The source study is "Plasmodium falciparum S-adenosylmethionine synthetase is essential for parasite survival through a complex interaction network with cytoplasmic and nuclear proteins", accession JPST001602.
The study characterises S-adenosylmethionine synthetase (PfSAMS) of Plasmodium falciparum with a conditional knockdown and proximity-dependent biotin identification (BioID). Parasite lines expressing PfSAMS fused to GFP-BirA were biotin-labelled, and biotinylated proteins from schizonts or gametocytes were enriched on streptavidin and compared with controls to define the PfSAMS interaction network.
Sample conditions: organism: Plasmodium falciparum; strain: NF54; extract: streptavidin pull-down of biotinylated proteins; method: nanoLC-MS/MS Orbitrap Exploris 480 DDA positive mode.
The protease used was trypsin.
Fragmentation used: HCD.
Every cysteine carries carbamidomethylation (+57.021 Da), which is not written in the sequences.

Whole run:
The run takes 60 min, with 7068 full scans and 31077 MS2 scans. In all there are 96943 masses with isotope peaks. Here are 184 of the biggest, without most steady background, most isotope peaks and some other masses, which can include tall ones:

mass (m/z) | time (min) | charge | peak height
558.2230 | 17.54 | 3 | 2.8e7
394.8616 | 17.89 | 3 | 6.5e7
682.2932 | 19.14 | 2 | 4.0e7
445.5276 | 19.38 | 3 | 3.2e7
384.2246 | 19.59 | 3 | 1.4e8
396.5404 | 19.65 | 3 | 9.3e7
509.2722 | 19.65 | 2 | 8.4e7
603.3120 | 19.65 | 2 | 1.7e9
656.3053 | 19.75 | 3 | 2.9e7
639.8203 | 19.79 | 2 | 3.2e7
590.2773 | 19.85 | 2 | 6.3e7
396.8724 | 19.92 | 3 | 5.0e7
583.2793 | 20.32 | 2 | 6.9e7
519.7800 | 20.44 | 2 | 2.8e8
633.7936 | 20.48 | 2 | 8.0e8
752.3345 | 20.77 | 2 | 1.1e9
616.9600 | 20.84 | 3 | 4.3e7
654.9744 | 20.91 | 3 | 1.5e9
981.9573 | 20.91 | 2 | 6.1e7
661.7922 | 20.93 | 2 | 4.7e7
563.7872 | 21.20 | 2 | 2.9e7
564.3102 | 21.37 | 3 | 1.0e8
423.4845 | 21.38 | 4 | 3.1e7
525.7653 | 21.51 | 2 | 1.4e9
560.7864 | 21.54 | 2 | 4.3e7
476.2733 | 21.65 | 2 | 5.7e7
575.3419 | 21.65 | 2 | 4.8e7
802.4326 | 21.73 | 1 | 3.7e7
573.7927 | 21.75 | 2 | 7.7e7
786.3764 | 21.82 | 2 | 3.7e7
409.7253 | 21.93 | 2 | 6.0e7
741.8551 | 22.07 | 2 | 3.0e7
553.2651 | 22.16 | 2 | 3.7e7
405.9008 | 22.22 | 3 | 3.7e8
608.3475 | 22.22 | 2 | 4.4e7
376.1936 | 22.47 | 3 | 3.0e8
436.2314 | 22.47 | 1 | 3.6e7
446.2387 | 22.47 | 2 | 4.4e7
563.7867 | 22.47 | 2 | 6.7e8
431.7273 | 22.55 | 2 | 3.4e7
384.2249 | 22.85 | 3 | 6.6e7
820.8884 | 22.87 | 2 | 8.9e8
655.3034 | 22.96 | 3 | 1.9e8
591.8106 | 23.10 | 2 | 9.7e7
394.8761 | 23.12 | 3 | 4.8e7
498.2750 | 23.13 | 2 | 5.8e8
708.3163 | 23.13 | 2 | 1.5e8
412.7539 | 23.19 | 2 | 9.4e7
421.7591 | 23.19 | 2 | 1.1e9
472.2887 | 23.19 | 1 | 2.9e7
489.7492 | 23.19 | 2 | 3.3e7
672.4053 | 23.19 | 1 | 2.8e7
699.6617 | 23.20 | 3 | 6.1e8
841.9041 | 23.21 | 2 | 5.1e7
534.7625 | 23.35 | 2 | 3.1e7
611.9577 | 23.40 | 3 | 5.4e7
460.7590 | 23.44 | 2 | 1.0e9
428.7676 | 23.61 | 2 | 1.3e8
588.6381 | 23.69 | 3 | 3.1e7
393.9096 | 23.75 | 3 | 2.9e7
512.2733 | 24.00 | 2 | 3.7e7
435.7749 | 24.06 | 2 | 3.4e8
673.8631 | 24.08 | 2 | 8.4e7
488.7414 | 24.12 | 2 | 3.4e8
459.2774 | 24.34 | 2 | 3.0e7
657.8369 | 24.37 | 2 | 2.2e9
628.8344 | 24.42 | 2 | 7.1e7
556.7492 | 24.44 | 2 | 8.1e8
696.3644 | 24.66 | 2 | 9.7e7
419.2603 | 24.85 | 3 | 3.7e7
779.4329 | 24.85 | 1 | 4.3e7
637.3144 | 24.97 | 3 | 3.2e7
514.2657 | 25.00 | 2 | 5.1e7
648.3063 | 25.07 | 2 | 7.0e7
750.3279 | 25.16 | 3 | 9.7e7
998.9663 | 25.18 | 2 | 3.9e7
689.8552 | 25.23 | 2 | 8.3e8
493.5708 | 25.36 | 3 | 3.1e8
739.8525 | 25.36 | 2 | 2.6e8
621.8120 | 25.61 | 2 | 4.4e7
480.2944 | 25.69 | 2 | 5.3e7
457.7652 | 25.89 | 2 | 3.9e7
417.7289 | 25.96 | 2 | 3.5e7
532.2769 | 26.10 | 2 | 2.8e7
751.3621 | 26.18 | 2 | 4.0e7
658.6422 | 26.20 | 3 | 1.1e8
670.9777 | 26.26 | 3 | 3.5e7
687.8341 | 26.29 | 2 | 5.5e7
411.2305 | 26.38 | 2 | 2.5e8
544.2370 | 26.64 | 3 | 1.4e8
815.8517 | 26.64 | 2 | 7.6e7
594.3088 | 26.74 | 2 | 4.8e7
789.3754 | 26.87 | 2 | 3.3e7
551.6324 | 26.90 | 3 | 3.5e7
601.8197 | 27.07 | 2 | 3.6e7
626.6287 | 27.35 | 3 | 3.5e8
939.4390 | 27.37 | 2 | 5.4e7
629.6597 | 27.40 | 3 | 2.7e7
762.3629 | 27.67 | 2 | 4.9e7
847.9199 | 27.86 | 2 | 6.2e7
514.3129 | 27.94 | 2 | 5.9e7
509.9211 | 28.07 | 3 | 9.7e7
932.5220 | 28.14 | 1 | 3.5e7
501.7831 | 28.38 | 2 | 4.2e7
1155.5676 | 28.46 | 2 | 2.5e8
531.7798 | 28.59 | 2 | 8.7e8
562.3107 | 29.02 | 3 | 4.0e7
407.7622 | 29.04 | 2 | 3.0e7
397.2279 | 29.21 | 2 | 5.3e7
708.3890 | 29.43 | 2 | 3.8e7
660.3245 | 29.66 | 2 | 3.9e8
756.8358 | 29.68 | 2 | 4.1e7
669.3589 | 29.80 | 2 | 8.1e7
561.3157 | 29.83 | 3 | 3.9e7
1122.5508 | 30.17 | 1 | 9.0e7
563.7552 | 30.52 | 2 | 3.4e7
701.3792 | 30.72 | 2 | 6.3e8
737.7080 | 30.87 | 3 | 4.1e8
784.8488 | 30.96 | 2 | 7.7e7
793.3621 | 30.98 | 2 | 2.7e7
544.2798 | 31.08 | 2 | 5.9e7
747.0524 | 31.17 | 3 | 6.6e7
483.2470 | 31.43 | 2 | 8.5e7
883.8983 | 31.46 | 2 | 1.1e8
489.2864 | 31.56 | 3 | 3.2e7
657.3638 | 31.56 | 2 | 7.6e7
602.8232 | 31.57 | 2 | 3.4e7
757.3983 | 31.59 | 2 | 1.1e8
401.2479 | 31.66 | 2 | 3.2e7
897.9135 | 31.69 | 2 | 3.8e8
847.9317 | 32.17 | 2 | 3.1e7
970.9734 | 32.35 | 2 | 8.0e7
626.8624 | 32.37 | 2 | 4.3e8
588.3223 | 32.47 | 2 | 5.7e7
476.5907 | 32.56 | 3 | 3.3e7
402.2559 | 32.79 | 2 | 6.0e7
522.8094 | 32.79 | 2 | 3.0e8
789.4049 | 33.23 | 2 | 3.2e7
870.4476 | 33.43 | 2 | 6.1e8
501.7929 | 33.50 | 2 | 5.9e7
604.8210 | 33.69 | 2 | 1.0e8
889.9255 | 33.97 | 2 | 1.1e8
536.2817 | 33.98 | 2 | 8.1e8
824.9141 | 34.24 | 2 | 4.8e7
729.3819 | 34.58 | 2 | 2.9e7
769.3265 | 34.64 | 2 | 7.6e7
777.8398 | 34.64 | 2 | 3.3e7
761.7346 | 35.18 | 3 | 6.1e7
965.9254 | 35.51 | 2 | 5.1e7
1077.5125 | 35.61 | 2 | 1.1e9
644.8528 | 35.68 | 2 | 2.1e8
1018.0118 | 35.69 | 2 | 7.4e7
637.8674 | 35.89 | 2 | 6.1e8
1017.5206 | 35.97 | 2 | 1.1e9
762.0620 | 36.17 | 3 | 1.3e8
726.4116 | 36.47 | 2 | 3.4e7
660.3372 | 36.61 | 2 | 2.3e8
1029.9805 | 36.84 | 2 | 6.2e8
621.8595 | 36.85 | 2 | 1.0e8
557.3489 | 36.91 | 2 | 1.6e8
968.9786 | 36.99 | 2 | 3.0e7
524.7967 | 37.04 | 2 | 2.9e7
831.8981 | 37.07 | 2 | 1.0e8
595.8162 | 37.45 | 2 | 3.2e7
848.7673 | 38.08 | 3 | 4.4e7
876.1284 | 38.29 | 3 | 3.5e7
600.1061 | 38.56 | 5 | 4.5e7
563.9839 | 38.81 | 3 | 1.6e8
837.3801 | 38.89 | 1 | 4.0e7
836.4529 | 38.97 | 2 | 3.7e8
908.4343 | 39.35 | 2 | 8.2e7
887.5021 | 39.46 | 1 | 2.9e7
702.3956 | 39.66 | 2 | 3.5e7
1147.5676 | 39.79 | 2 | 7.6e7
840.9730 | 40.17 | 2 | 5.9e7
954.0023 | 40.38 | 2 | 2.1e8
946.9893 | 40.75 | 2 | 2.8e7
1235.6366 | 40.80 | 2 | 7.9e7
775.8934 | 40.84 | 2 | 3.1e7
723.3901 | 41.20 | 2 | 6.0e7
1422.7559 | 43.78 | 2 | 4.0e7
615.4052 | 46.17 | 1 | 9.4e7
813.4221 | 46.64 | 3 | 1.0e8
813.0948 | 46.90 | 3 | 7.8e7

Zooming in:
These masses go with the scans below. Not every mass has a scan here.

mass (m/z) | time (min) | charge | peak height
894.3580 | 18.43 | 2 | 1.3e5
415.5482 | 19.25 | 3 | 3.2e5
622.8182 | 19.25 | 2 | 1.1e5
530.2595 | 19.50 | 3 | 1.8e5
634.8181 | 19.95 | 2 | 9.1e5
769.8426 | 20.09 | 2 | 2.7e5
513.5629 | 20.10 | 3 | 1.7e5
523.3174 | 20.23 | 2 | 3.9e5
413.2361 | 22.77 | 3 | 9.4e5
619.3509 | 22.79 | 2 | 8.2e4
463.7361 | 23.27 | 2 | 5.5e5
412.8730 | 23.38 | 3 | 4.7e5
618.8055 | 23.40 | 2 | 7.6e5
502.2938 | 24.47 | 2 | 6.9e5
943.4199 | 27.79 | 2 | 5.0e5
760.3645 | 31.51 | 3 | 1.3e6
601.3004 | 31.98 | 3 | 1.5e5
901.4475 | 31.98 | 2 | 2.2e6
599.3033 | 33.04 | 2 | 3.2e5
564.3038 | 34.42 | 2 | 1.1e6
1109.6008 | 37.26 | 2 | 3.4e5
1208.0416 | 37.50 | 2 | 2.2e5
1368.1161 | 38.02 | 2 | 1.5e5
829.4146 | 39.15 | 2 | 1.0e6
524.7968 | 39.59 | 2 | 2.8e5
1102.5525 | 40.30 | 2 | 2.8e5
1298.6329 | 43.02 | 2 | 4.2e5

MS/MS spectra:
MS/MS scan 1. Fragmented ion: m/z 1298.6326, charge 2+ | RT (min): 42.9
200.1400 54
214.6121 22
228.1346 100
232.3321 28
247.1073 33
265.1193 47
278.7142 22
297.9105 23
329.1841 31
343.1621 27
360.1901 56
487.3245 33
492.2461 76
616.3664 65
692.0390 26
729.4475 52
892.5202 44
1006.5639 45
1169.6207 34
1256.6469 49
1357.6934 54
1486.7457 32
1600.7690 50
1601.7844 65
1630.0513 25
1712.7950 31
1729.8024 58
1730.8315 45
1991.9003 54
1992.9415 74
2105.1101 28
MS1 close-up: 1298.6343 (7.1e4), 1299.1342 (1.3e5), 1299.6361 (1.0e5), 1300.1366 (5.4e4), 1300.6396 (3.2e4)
Match: YTINIDFENETSYNYIENIIK
Match confidence: very high, 99%
Other contenders: n/a
Peak assignments: 228.1346 [internal IN]; 492.2461 [b4]; 616.3664 [y5]; 1601.7844 [y13 M+1]; 1729.8024 [y14]; 360.1901 [b3-18]; 1991.9003 [y16]; 200.1400 [internal IN-28]; 1357.6934 [y11]; 729.4475 [y6]; 1600.7690 [y13]; 1256.6469 [y10]; 265.1193 [b2]; 1006.5639 [y8]; 892.5202 [y7]; 1169.6207 [y9]; 487.3245 [y4]; 247.1073 [b2-18]; 1486.7457 [y12]; 329.1841 [internal TIN]; 1712.7950 [y14-17]; 343.1621 [internal NID]

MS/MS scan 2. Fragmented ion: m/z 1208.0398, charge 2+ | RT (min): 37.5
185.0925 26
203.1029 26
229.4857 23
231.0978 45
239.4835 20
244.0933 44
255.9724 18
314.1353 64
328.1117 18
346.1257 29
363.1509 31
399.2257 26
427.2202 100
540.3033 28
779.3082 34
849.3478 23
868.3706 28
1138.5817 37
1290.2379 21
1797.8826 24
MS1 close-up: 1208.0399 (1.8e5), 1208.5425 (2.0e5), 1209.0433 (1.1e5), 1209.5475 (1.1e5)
Match: SPELIGAGDQGIMFGYATDETEN
Match confidence: high, 90%
Other contenders: n/a
Peak assignments: 427.2202 [b4]; 314.1353 [b3]; 231.0978 [internal ET]; 244.0933 [y2-18]; 1138.5817 [b12]; 779.3082 [y7]; 363.1509 [y3]; 346.1257 [y3-17]; 540.3033 [b5]; 203.1029 [internal ET-28]; 185.0925 [b2]; 399.2257 [a4]

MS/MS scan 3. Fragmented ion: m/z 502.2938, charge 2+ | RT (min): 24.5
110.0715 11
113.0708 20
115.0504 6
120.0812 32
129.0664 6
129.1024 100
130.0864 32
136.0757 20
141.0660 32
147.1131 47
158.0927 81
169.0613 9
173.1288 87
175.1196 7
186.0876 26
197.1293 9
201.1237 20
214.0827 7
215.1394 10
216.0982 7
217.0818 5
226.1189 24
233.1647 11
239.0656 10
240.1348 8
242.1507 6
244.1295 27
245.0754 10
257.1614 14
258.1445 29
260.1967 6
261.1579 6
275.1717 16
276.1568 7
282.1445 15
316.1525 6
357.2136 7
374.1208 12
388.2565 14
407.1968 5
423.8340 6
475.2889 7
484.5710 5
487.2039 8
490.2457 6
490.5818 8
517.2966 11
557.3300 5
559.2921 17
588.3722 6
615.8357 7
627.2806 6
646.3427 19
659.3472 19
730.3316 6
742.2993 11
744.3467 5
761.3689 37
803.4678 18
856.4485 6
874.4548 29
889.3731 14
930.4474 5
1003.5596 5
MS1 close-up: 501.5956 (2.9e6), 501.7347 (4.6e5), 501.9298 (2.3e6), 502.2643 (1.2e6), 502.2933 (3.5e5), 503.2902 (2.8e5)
Match: SITNITNIK
Match confidence: very high, 99%
Other contenders: n/a
Peak assignments: 129.1024 [y1-18]; 173.1288 [a2]; 147.1131 [y1]; 130.0864 [y1-17]; 201.1237 [b2]; 803.4678 [y7]; 357.2136 [y3-17]; 475.2889 [y4]; 588.3722 [y5]; 260.1967 [y2]
Probable second peptide in the scan: NASLDKIDEELQK (3+), giving 186.0876 [b2]; 275.1717 [y2]; 388.2565 [y3]; 517.2966 [y4]; 646.3427 [y5]; 761.3689 [y6]; 874.4548 [y7]

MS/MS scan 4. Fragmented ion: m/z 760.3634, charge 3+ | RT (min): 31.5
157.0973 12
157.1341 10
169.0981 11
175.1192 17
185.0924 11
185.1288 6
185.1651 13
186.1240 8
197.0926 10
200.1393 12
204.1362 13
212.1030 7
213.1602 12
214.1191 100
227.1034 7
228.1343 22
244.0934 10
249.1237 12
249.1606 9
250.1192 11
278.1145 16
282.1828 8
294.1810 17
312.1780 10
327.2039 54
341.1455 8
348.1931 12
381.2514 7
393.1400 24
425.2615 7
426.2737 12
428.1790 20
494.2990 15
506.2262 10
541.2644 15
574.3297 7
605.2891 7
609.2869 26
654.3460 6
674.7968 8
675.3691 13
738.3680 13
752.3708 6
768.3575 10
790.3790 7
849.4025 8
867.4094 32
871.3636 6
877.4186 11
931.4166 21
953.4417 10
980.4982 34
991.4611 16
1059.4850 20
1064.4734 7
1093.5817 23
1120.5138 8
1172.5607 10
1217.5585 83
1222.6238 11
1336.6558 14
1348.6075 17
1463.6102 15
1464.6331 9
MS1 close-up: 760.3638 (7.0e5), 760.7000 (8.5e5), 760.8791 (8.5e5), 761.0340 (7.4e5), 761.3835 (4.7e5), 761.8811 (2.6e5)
Match: VNIVINYDMPENSDSYLHR
Match confidence: very high, 99%
Other contenders: n/a
Peak assignments: 214.1191 [b2]; 1217.5585 [y10]; 327.2039 [b3]; 609.2869 [y10^2]; 393.1400 [internal NYD]; 228.1343 [internal NI]; 428.1790 [internal PENS]; 1348.6075 [y11]; 175.1192 [y1]; 991.4611 [y8]; 278.1145 [internal NY]; 1463.6102 [y12]; 675.3691 [y5]; 185.1651 [internal IV-28]; 200.1393 [internal NI-28]; 213.1602 [internal IV]; 426.2737 [b4]; 250.1192 [internal NY-28]; 877.4186 [y7]; 244.0934 [internal EN]; 312.1780 [y2]; 197.0926 [b2-17]; 506.2262 [internal INYD]; 186.1240 [a2]; 341.1455 [internal PEN]; 1120.5138 [y9]; 674.7968 [y11^2]; 227.1034 [internal PE]; 790.3790 [y6]; 425.2615 [y3]

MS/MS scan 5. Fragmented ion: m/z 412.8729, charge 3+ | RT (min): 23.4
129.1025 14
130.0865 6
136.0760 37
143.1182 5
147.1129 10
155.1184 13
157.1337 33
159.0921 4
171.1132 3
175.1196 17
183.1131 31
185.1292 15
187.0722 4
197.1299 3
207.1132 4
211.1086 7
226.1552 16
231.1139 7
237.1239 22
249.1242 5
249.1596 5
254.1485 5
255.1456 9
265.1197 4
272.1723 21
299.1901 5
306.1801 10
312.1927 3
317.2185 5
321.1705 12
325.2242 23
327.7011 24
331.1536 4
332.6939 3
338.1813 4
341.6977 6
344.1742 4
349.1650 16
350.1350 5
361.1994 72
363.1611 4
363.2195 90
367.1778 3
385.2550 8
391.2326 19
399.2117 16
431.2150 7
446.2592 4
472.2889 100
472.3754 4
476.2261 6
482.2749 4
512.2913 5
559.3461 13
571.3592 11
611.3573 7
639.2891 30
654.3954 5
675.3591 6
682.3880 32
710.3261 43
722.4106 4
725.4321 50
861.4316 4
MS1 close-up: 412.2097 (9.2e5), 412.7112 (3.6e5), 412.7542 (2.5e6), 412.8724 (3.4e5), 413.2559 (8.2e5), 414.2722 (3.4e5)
Match: EFVGEYISHR
Match confidence: high, 90%
Other contenders: n/a
Peak assignments: 136.0760 [immonium Y]; 175.1196 [y1]; 399.2117 [y3]; 431.2150 [y7^2]; 675.3591 [y5]; 249.1242 [a2]; 512.2913 [y4]; 338.1813 [y5^2]; 861.4316 [y7]

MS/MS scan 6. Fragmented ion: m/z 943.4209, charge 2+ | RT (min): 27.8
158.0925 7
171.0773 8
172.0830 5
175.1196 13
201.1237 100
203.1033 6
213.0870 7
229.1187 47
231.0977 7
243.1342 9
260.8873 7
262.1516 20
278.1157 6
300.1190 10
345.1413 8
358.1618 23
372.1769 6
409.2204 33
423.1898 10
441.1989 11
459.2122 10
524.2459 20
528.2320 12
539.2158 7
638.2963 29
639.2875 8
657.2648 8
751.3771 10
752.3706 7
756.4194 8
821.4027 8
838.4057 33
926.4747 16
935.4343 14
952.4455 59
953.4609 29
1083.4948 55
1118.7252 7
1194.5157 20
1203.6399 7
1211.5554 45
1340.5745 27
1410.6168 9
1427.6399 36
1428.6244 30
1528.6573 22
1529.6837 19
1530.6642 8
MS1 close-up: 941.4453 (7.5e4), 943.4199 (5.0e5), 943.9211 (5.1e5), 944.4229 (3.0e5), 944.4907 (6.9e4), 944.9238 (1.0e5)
Match: DIETSEQMNSLNDFSR
Match confidence: very high, 99%
Other contenders: n/a
Peak assignments: 201.1237 [a2]; 952.4455 [y8]; 1083.4948 [y9]; 229.1187 [b2]; 1211.5554 [y10]; 1427.6399 [y12]; 409.2204 [y3]; 838.4057 [y7]; 638.2963 [y5]; 1340.5745 [y11]; 358.1618 [b3]; 1528.6573 [y13]; 262.1516 [y2]; 1194.5157 [y10-17]; 524.2459 [y4]; 935.4343 [y8-17]; 175.1196 [y1]; 528.2320 [b5-18]; 441.1989 [b4-18]; 459.2122 [b4]; 751.3771 [y6]; 1410.6168 [y12-17]; 243.1342 [internal IE]; 345.1413 [internal SEQ]; 657.2648 [b6-18]; 231.0977 [internal ET]; 158.0925 [y1-17]; 213.0870 [internal ET-18]; 203.1033 [internal ET-28]

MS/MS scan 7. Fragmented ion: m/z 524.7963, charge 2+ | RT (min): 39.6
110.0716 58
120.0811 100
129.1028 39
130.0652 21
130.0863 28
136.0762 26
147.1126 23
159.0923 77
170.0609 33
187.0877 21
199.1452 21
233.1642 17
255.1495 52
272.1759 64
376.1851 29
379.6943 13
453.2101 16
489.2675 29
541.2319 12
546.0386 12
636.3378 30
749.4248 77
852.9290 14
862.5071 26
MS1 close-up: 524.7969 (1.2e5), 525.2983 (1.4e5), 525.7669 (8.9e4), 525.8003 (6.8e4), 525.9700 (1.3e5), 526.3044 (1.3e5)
Match: WLLFLNDK
Match confidence: very high, 99%
Other contenders: n/a
Peak assignments: 120.0811 [immonium F]; 159.0923 [immonium W]; 749.4248 [y6]; 272.1759 [a2]; 129.1028 [y1-18]; 636.3378 [y5]; 489.2675 [y4]; 376.1851 [y3]; 130.0863 [y1-17]; 862.5071 [y7]; 147.1126 [y1]

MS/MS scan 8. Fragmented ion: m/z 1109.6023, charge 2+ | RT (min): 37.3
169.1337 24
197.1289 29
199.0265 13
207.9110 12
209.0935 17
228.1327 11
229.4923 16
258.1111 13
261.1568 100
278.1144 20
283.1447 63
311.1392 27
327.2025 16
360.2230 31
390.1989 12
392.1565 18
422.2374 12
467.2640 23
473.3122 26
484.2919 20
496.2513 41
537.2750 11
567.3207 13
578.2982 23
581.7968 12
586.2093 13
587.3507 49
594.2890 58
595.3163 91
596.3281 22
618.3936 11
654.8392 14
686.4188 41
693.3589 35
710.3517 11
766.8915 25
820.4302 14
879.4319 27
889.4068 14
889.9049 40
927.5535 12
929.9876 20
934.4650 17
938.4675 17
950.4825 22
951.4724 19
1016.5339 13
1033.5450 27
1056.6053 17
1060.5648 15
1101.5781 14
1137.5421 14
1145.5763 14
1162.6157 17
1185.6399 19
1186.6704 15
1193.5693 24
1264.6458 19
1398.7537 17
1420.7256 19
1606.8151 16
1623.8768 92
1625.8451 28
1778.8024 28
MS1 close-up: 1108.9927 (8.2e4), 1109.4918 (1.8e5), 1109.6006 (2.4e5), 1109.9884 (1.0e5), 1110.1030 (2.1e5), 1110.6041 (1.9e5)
Match: VPVGNQPQNVEEQIVNLVNK
Match confidence: very high, 98%
Other contenders: n/a
Peak assignments: 261.1568 [y2]; 1623.8768 [y14]; 595.3163 [b6]; 587.3507 [y5]; 686.4188 [y6]; 496.2513 [internal PVGNQ]; 360.2230 [y3]; 197.1289 [b2]; 1033.5450 [b10]; 473.3122 [y4]; 169.1337 [a2]; 467.2640 [b5]; 578.2982 [b6-17]; 1185.6399 [y10]; 1056.6053 [y9]; 934.4650 [b9]; 1398.7537 [y12]; 1606.8151 [y14-17]; 327.2025 [internal IVN]; 1145.5763 [b11-17]; 820.4302 [b8]; 1016.5339 [b10-17]; 567.3207 [a6]; 927.5535 [y8]; 228.1327 [internal NL]

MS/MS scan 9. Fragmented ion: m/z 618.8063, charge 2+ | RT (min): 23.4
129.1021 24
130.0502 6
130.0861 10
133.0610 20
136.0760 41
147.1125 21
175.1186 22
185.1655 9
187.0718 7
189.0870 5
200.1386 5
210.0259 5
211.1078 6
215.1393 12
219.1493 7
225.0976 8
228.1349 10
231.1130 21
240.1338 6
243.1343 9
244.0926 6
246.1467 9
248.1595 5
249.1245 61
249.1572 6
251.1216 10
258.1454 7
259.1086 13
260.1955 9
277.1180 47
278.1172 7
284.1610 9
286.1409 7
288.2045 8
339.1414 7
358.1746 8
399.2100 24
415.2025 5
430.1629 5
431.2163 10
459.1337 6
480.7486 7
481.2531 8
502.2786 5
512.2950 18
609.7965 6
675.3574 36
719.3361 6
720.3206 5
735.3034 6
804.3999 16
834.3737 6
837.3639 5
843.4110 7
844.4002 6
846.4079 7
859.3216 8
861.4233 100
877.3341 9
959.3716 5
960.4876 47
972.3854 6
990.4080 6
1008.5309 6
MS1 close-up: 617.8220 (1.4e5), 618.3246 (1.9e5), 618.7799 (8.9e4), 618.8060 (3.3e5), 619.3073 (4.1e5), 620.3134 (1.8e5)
Same neutral mass as scan 5, at another charge and at about the same time. The peaks in common include scan 5's y1, y3, y4, y5, y7 and y7^2.
Match: EFVGEYISHR
Match confidence: very high, 99%
Other contenders: n/a
Peak assignments: 861.4233 [y7]; 249.1245 [a2]; 960.4876 [y8]; 277.1180 [b2]; 136.0760 [immonium Y]; 675.3574 [y5]; 399.2100 [y3]; 175.1186 [y1]; 512.2950 [y4]; 804.3999 [y6]; 259.1086 [b2-18]; 431.2163 [y7^2]; 358.1746 [b3-18]; 225.0976 [internal SH]; 481.2531 [y8^2 M+1]; 843.4110 [y7-18]; 187.0718 [internal GE]; 480.7486 [y8^2]; 286.1409 [internal VGE]; 609.7965 [parent-18^2]; 844.4002 [y7-17]; 415.2025 [b4-18]

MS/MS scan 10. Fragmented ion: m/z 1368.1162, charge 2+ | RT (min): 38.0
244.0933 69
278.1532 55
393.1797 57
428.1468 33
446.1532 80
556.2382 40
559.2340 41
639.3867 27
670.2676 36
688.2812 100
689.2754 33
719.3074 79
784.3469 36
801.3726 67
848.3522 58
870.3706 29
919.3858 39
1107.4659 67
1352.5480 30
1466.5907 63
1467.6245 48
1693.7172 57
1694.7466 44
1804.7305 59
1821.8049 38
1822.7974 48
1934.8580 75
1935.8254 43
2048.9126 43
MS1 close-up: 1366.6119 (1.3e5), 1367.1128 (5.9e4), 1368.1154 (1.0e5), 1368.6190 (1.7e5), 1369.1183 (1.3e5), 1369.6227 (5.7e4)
Match: NESDIEIIQNLNNMSTAEYYDMK
Match confidence: very high, 99%
Other contenders: n/a
Peak assignments: 688.2812 [b6]; 446.1532 [b4]; 719.3074 [y5]; 1934.8580 [y16]; 244.0933 [b2]; 801.3726 [b7]; 1107.4659 [y9]; 1466.5907 [y12]; 1804.7305 [y15-17]; 848.3522 [y6]; 393.1797 [y3]; 1693.7172 [y14]; 278.1532 [y2]; 559.2340 [b5]; 556.2382 [y4]; 919.3858 [y7]; 670.2676 [b6-18]; 428.1468 [b4-18]; 1352.5480 [y11]

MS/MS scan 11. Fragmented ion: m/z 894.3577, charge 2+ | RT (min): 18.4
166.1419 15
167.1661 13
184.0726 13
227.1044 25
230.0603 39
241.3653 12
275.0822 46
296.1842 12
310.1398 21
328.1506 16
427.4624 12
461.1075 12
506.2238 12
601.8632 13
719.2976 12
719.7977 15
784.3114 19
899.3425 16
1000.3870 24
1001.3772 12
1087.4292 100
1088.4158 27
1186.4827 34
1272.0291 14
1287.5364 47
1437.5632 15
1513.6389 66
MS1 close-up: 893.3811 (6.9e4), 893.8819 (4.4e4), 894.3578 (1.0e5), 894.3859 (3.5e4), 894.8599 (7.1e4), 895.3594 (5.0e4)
Match: CNPETVSTDYDESDR
Match confidence: very high, 99%
Other contenders: n/a
Peak assignments: 1087.4292 [y9]; 1513.6389 [y13]; 1287.5364 [y11]; 275.0822 [b2]; 1186.4827 [y10]; 227.1044 [internal PE]; 1000.3870 [y8]; 310.1398 [internal PET-18]; 784.3114 [y6]; 328.1506 [internal PET]; 899.3425 [y7]; 506.2238 [y4]

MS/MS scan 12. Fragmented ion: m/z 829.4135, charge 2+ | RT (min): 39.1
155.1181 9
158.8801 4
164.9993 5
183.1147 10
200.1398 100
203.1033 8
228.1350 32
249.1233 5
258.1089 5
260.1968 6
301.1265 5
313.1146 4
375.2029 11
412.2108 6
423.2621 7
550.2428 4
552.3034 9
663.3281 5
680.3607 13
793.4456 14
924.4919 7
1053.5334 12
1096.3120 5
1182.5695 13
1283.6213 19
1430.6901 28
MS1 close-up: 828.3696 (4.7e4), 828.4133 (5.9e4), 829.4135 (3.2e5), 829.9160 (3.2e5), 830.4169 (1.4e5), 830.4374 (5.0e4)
Match: NIFTEEMIQEYIK
Match confidence: very high, 99%
Other contenders: n/a
Peak assignments: 200.1398 [a2]; 228.1350 [b2]; 1430.6901 [y11]; 1283.6213 [y10]; 793.4456 [y6]; 1182.5695 [y9]; 680.3607 [y5]; 1053.5334 [y8]; 375.2029 [b3]; 552.3034 [y4]; 924.4919 [y7]; 423.2621 [y3]; 260.1968 [y2]; 663.3281 [y5-17]; 249.1233 [internal FT]; 258.1089 [internal QE]

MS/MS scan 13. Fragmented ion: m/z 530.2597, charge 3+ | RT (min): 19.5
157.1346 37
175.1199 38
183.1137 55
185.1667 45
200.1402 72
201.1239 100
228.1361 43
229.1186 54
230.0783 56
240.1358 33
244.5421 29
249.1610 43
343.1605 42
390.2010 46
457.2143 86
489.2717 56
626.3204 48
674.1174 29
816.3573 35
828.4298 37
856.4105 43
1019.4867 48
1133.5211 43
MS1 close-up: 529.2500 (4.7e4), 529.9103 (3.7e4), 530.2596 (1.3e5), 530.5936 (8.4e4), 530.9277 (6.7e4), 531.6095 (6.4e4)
Match: LDNINYTEHVNEK
Match confidence: very high, 99%
Other contenders: n/a
Peak assignments: 201.1239 [a2]; 200.1402 [internal NI-28]; 489.2717 [y4]; 230.0783 [internal DN]; 229.1186 [b2]; 1019.4867 [y8]; 626.3204 [y5]; 390.2010 [y3]; 856.4105 [y7]; 228.1361 [internal NI]; 1133.5211 [y9]; 343.1605 [b3]

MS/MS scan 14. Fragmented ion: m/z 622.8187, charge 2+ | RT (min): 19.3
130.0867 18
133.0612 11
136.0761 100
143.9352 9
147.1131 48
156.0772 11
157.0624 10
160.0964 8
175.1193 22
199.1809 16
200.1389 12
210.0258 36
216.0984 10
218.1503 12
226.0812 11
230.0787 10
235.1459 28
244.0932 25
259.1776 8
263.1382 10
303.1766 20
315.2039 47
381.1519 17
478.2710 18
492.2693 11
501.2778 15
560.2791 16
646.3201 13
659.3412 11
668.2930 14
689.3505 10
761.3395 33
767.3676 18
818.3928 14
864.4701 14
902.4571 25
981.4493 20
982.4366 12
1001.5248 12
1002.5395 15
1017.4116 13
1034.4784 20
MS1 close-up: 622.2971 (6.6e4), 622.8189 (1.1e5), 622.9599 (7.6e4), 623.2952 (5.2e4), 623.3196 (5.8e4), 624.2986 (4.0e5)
Match: DQHSSLVYPAK
Match confidence: very high, 99%
Other contenders: n/a
Peak assignments: 136.0761 [immonium Y]; 147.1131 [y1]; 315.2039 [y3]; 235.1459 [internal VY-28]; 244.0932 [b2]; 478.2710 [y4]; 767.3676 [b7]; 130.0867 [y1-17]; 381.1519 [b3]; 501.2778 [y9^2]; 864.4701 [y8]; 668.2930 [b6]; 218.1503 [y2]; 200.1389 [y2-18]; 492.2693 [y9-18^2]; 226.0812 [b2-18]; 216.0984 [a2]; 263.1382 [internal VY]

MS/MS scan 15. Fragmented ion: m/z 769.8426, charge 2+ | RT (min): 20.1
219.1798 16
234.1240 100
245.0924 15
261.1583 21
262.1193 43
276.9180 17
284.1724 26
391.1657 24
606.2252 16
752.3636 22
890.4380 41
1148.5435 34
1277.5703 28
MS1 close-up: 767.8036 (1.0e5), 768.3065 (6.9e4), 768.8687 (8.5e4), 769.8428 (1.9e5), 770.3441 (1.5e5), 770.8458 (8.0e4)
Match: NFEEETNYDIHK
Match confidence: high, 90%
Other contenders: n/a
Peak assignments: 234.1240 [a2]; 262.1193 [b2]; 890.4380 [y7]; 1277.5703 [y10]; 284.1724 [y2]; 391.1657 [b3]; 245.0924 [b2-17]

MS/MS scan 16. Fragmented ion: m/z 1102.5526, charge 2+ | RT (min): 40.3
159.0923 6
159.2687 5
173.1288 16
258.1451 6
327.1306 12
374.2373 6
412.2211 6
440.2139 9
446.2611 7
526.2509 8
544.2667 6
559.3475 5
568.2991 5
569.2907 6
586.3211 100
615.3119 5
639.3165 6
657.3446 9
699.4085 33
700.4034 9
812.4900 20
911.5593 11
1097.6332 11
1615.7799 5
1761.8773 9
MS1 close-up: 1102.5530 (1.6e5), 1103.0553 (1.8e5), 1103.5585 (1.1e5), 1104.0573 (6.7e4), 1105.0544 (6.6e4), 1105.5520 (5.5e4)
Match: SIGNAEEENYWVLLPDNLK
Match confidence: high, 90%
Other contenders: n/a
Peak assignments: 586.3211 [y5]; 699.4085 [y6]; 812.4900 [y7]; 173.1288 [a2]; 327.1306 [internal PDN]; 911.5593 [y8]; 1097.6332 [y9]; 1761.8773 [y14]; 440.2139 [internal LPDN]; 258.1451 [b3]; 159.0923 [immonium W]; 374.2373 [y3]; 569.2907 [y5-17]

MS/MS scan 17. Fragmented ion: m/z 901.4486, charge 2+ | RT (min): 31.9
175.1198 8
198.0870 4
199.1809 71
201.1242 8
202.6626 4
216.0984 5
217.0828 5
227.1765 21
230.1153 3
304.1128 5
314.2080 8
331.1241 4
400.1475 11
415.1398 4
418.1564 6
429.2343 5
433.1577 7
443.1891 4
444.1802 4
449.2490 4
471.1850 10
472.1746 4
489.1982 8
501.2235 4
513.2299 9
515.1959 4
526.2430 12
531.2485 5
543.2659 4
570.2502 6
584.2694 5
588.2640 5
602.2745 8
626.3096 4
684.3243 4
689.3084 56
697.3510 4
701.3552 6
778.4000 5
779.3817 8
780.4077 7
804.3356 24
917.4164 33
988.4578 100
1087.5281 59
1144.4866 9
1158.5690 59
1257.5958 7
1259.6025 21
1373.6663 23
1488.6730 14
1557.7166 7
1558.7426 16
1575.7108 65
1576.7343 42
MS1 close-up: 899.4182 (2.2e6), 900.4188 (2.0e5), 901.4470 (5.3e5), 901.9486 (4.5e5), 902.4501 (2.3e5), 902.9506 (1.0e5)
Match: IISDNTAVALDYGMYR
Match confidence: very high, 99%
Other contenders: n/a
Peak assignments: 988.4578 [y8]; 199.1809 [a2]; 1575.7108 [y14]; 1087.5281 [y9]; 1158.5690 [y10]; 689.3084 [y5]; 917.4164 [y7]; 804.3356 [y6]; 1373.6663 [y12]; 1259.6025 [y11]; 227.1765 [b2]; 1488.6730 [y13]; 526.2430 [y4]; 175.1198 [y1]; 201.1242 [internal IS]; 314.2080 [b3]; 1557.7166 [y14-18]; 418.1564 [internal SDNT]; 216.0984 [internal NT]; 429.2343 [b4]; 331.1241 [internal DNT]; 515.1959 [internal YGMY]; 697.3510 [b7-18]; 626.3096 [b6-18]; 198.0870 [internal NT-18]

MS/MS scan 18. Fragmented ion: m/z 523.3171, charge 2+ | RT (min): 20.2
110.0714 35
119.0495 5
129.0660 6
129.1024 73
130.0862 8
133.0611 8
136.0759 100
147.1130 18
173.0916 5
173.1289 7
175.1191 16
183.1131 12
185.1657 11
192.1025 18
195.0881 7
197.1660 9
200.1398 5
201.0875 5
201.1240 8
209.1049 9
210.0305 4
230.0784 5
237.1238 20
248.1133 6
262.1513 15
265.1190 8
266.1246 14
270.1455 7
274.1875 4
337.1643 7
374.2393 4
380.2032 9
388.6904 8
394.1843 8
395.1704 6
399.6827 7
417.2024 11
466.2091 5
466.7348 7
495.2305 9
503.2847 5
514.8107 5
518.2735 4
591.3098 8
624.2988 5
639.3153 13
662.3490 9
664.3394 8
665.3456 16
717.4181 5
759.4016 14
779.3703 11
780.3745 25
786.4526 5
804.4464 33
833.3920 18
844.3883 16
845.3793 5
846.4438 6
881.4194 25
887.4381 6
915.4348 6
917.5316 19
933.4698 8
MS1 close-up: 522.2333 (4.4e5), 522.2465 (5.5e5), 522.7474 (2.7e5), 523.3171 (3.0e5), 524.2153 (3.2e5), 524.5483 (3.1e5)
Match: KLSTIENLK
Match confidence: high, 90%
Other contenders: n/a
Peak assignments: 129.1024 [y1-18]; 804.4464 [y7]; 917.5316 [y8]; 147.1130 [y1]; 130.0862 [y1-17]; 503.2847 [y4]; 514.8107 [parent-17^2]; 717.4181 [y6]; 374.2393 [y3]

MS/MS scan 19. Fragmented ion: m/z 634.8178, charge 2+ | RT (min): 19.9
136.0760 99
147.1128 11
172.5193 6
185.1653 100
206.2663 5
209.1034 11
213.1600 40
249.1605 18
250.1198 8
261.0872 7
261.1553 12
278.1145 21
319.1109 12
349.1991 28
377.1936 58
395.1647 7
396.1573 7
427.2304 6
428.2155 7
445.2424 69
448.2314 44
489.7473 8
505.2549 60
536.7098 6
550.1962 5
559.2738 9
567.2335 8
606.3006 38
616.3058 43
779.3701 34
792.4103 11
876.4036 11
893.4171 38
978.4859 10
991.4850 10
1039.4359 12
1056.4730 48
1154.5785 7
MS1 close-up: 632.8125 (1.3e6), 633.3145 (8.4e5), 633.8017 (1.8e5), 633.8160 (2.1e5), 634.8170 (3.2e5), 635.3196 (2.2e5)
Match: VLYNYGNPSNK
Match confidence: very high, 99%
Other contenders: n/a
Peak assignments: 185.1653 [a2]; 136.0760 [immonium Y]; 445.2424 [y4]; 1056.4730 [y9]; 616.3058 [y6]; 213.1600 [b2]; 893.4171 [y8]; 779.3701 [y7]; 278.1145 [internal YN]; 1039.4359 [y9-17]; 261.1553 [y2]; 147.1128 [y1]; 250.1198 [internal YN-28]; 428.2155 [y4-17]; 427.2304 [y4-18]

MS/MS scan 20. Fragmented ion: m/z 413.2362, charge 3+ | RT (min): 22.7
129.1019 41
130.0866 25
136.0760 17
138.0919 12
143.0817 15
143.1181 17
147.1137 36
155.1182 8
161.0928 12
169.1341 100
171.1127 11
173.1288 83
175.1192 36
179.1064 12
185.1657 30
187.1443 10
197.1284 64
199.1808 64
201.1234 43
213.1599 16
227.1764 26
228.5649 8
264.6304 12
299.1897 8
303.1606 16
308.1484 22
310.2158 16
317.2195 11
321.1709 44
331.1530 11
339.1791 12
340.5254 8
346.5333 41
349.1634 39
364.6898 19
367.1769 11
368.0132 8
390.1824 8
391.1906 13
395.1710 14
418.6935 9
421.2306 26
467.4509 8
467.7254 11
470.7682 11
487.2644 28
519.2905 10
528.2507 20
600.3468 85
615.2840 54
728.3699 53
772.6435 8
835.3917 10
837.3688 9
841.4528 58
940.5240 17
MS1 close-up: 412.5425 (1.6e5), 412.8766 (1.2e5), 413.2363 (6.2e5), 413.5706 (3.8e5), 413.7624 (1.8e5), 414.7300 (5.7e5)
Match: VTPVLLSHTDR
Match confidence: very high, 99%
Other contenders: n/a
Peak assignments: 173.1288 [a2]; 841.4528 [y7]; 615.2840 [y5]; 728.3699 [y6]; 201.1234 [b2]; 175.1192 [y1]; 421.2306 [y7^2]; 308.1484 [y5^2]; 528.2507 [y4]; 364.6898 [y6^2]; 940.5240 [y8]; 310.2158 [internal PVL]; 391.1906 [y3]; 264.6304 [y4^2]; 470.7682 [y8^2]; 519.2905 [y9^2]

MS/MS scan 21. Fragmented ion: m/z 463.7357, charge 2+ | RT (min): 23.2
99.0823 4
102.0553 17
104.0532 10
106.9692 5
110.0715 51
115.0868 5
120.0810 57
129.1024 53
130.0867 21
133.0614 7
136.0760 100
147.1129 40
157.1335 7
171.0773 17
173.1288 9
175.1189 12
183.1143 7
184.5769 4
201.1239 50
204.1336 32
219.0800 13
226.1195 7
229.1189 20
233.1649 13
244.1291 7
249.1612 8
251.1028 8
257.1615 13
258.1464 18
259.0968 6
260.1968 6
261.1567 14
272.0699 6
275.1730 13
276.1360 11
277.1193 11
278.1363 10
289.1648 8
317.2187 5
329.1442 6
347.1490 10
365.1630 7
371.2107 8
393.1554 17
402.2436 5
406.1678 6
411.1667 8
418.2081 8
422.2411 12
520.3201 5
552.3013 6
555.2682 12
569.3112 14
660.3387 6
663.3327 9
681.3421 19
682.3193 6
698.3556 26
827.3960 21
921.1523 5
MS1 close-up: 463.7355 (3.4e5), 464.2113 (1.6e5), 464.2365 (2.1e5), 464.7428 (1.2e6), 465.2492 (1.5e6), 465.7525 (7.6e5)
Match: VEEFFQK
Match confidence: very high, 99%
Other contenders: n/a
Peak assignments: 120.0810 [immonium F]; 129.1024 [y1-18]; 201.1239 [a2]; 147.1129 [y1]; 698.3556 [y5]; 130.0867 [y1-17]; 827.3960 [y6]; 229.1189 [b2]; 258.1464 [y2-17]; 102.0553 [immonium E]; 569.3112 [y4]; 257.1615 [y2-18]; 275.1730 [y2]; 422.2411 [y3]

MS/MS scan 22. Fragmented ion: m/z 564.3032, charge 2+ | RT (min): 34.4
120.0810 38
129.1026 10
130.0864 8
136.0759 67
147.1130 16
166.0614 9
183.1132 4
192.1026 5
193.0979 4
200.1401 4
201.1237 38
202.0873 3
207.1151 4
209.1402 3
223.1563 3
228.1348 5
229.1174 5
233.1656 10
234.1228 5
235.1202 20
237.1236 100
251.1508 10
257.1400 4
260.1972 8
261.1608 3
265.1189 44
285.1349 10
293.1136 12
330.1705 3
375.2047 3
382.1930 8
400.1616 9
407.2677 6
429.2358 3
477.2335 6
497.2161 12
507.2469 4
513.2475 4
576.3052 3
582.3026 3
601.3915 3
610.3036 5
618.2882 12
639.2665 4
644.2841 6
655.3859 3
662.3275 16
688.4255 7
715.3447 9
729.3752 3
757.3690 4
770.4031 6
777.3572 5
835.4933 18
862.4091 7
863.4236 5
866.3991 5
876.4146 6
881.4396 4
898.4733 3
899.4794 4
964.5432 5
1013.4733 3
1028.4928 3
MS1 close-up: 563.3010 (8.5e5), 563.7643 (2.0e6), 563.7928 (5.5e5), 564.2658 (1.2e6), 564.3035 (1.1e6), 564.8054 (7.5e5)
Match: YEFSLEVIK
Match confidence: very high, 99%
Other contenders: n/a
Peak assignments: 136.0759 [immonium Y]; 265.1189 [a2]; 120.0810 [immonium F]; 835.4933 [y7]; 147.1130 [y1]; 293.1136 [b2]; 129.1026 [y1-18]; 130.0864 [y1-17]; 260.1972 [y2]; 688.4255 [y6]; 477.2335 [internal EFSL]; 964.5432 [y8]; 429.2358 [internal SLEV]; 601.3915 [y5]

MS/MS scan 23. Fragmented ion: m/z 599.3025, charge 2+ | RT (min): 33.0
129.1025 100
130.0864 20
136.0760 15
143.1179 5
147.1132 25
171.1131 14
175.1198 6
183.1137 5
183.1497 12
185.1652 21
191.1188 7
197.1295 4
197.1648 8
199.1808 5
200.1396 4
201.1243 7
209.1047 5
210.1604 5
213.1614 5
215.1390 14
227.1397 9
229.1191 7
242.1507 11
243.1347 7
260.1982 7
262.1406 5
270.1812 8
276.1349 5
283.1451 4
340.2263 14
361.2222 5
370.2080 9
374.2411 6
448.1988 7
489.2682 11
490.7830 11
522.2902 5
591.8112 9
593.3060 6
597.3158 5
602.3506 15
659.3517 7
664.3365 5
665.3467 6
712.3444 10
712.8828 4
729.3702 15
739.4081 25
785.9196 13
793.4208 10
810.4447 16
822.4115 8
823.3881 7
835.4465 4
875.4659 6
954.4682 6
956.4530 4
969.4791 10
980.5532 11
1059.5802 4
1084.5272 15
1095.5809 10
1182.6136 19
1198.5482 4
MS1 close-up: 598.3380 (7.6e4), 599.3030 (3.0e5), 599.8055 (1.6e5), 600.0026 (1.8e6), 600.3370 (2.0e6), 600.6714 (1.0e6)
Match: IDFYHFIDK
Match confidence: very high, 99%
Other contenders: n/a
Peak assignments: 129.1025 [y1-18]; 147.1132 [y1]; 130.0864 [y1-17]; 136.0760 [immonium Y]; 1084.5272 [y8]; 969.4791 [y7]; 822.4115 [y6]; 659.3517 [y5]; 823.3881 [b6]; 201.1243 [a2]; 229.1191 [b2]; 522.2902 [y4]; 262.1406 [y2]

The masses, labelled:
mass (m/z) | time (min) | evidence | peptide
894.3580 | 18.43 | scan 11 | CNPETVSTDYDESDR
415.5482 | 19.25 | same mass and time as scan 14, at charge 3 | DQHSSLVYPAK
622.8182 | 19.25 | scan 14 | DQHSSLVYPAK
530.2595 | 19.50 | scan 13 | LDNINYTEHVNEK
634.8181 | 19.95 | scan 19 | VLYNYGNPSNK
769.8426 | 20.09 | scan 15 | NFEEETNYDIHK
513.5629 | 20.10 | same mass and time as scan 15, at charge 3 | NFEEETNYDIHK
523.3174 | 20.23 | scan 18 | KLSTIENLK
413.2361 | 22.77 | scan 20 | VTPVLLSHTDR
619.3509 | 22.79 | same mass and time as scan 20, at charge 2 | VTPVLLSHTDR
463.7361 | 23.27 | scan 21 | VEEFFQK
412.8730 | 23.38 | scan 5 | EFVGEYISHR
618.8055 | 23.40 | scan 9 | EFVGEYISHR
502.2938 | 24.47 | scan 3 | SITNITNIK
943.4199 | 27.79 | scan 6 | DIETSEQMNSLNDFSR
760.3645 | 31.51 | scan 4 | VNIVINYDMPENSDSYLHR
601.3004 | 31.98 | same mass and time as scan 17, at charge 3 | IISDNTAVALDYGMYR
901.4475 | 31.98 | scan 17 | IISDNTAVALDYGMYR
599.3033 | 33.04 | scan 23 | IDFYHFIDK
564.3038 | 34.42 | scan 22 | YEFSLEVIK
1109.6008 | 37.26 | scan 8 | VPVGNQPQNVEEQIVNLVNK
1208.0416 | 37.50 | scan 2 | SPELIGAGDQGIMFGYATDETEN
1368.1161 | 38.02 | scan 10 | NESDIEIIQNLNNMSTAEYYDMK
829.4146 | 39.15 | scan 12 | NIFTEEMIQEYIK
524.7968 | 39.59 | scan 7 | WLLFLNDK
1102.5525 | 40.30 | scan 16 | SIGNAEEENYWVLLPDNLK
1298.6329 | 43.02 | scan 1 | YTINIDFENETSYNYIENIIK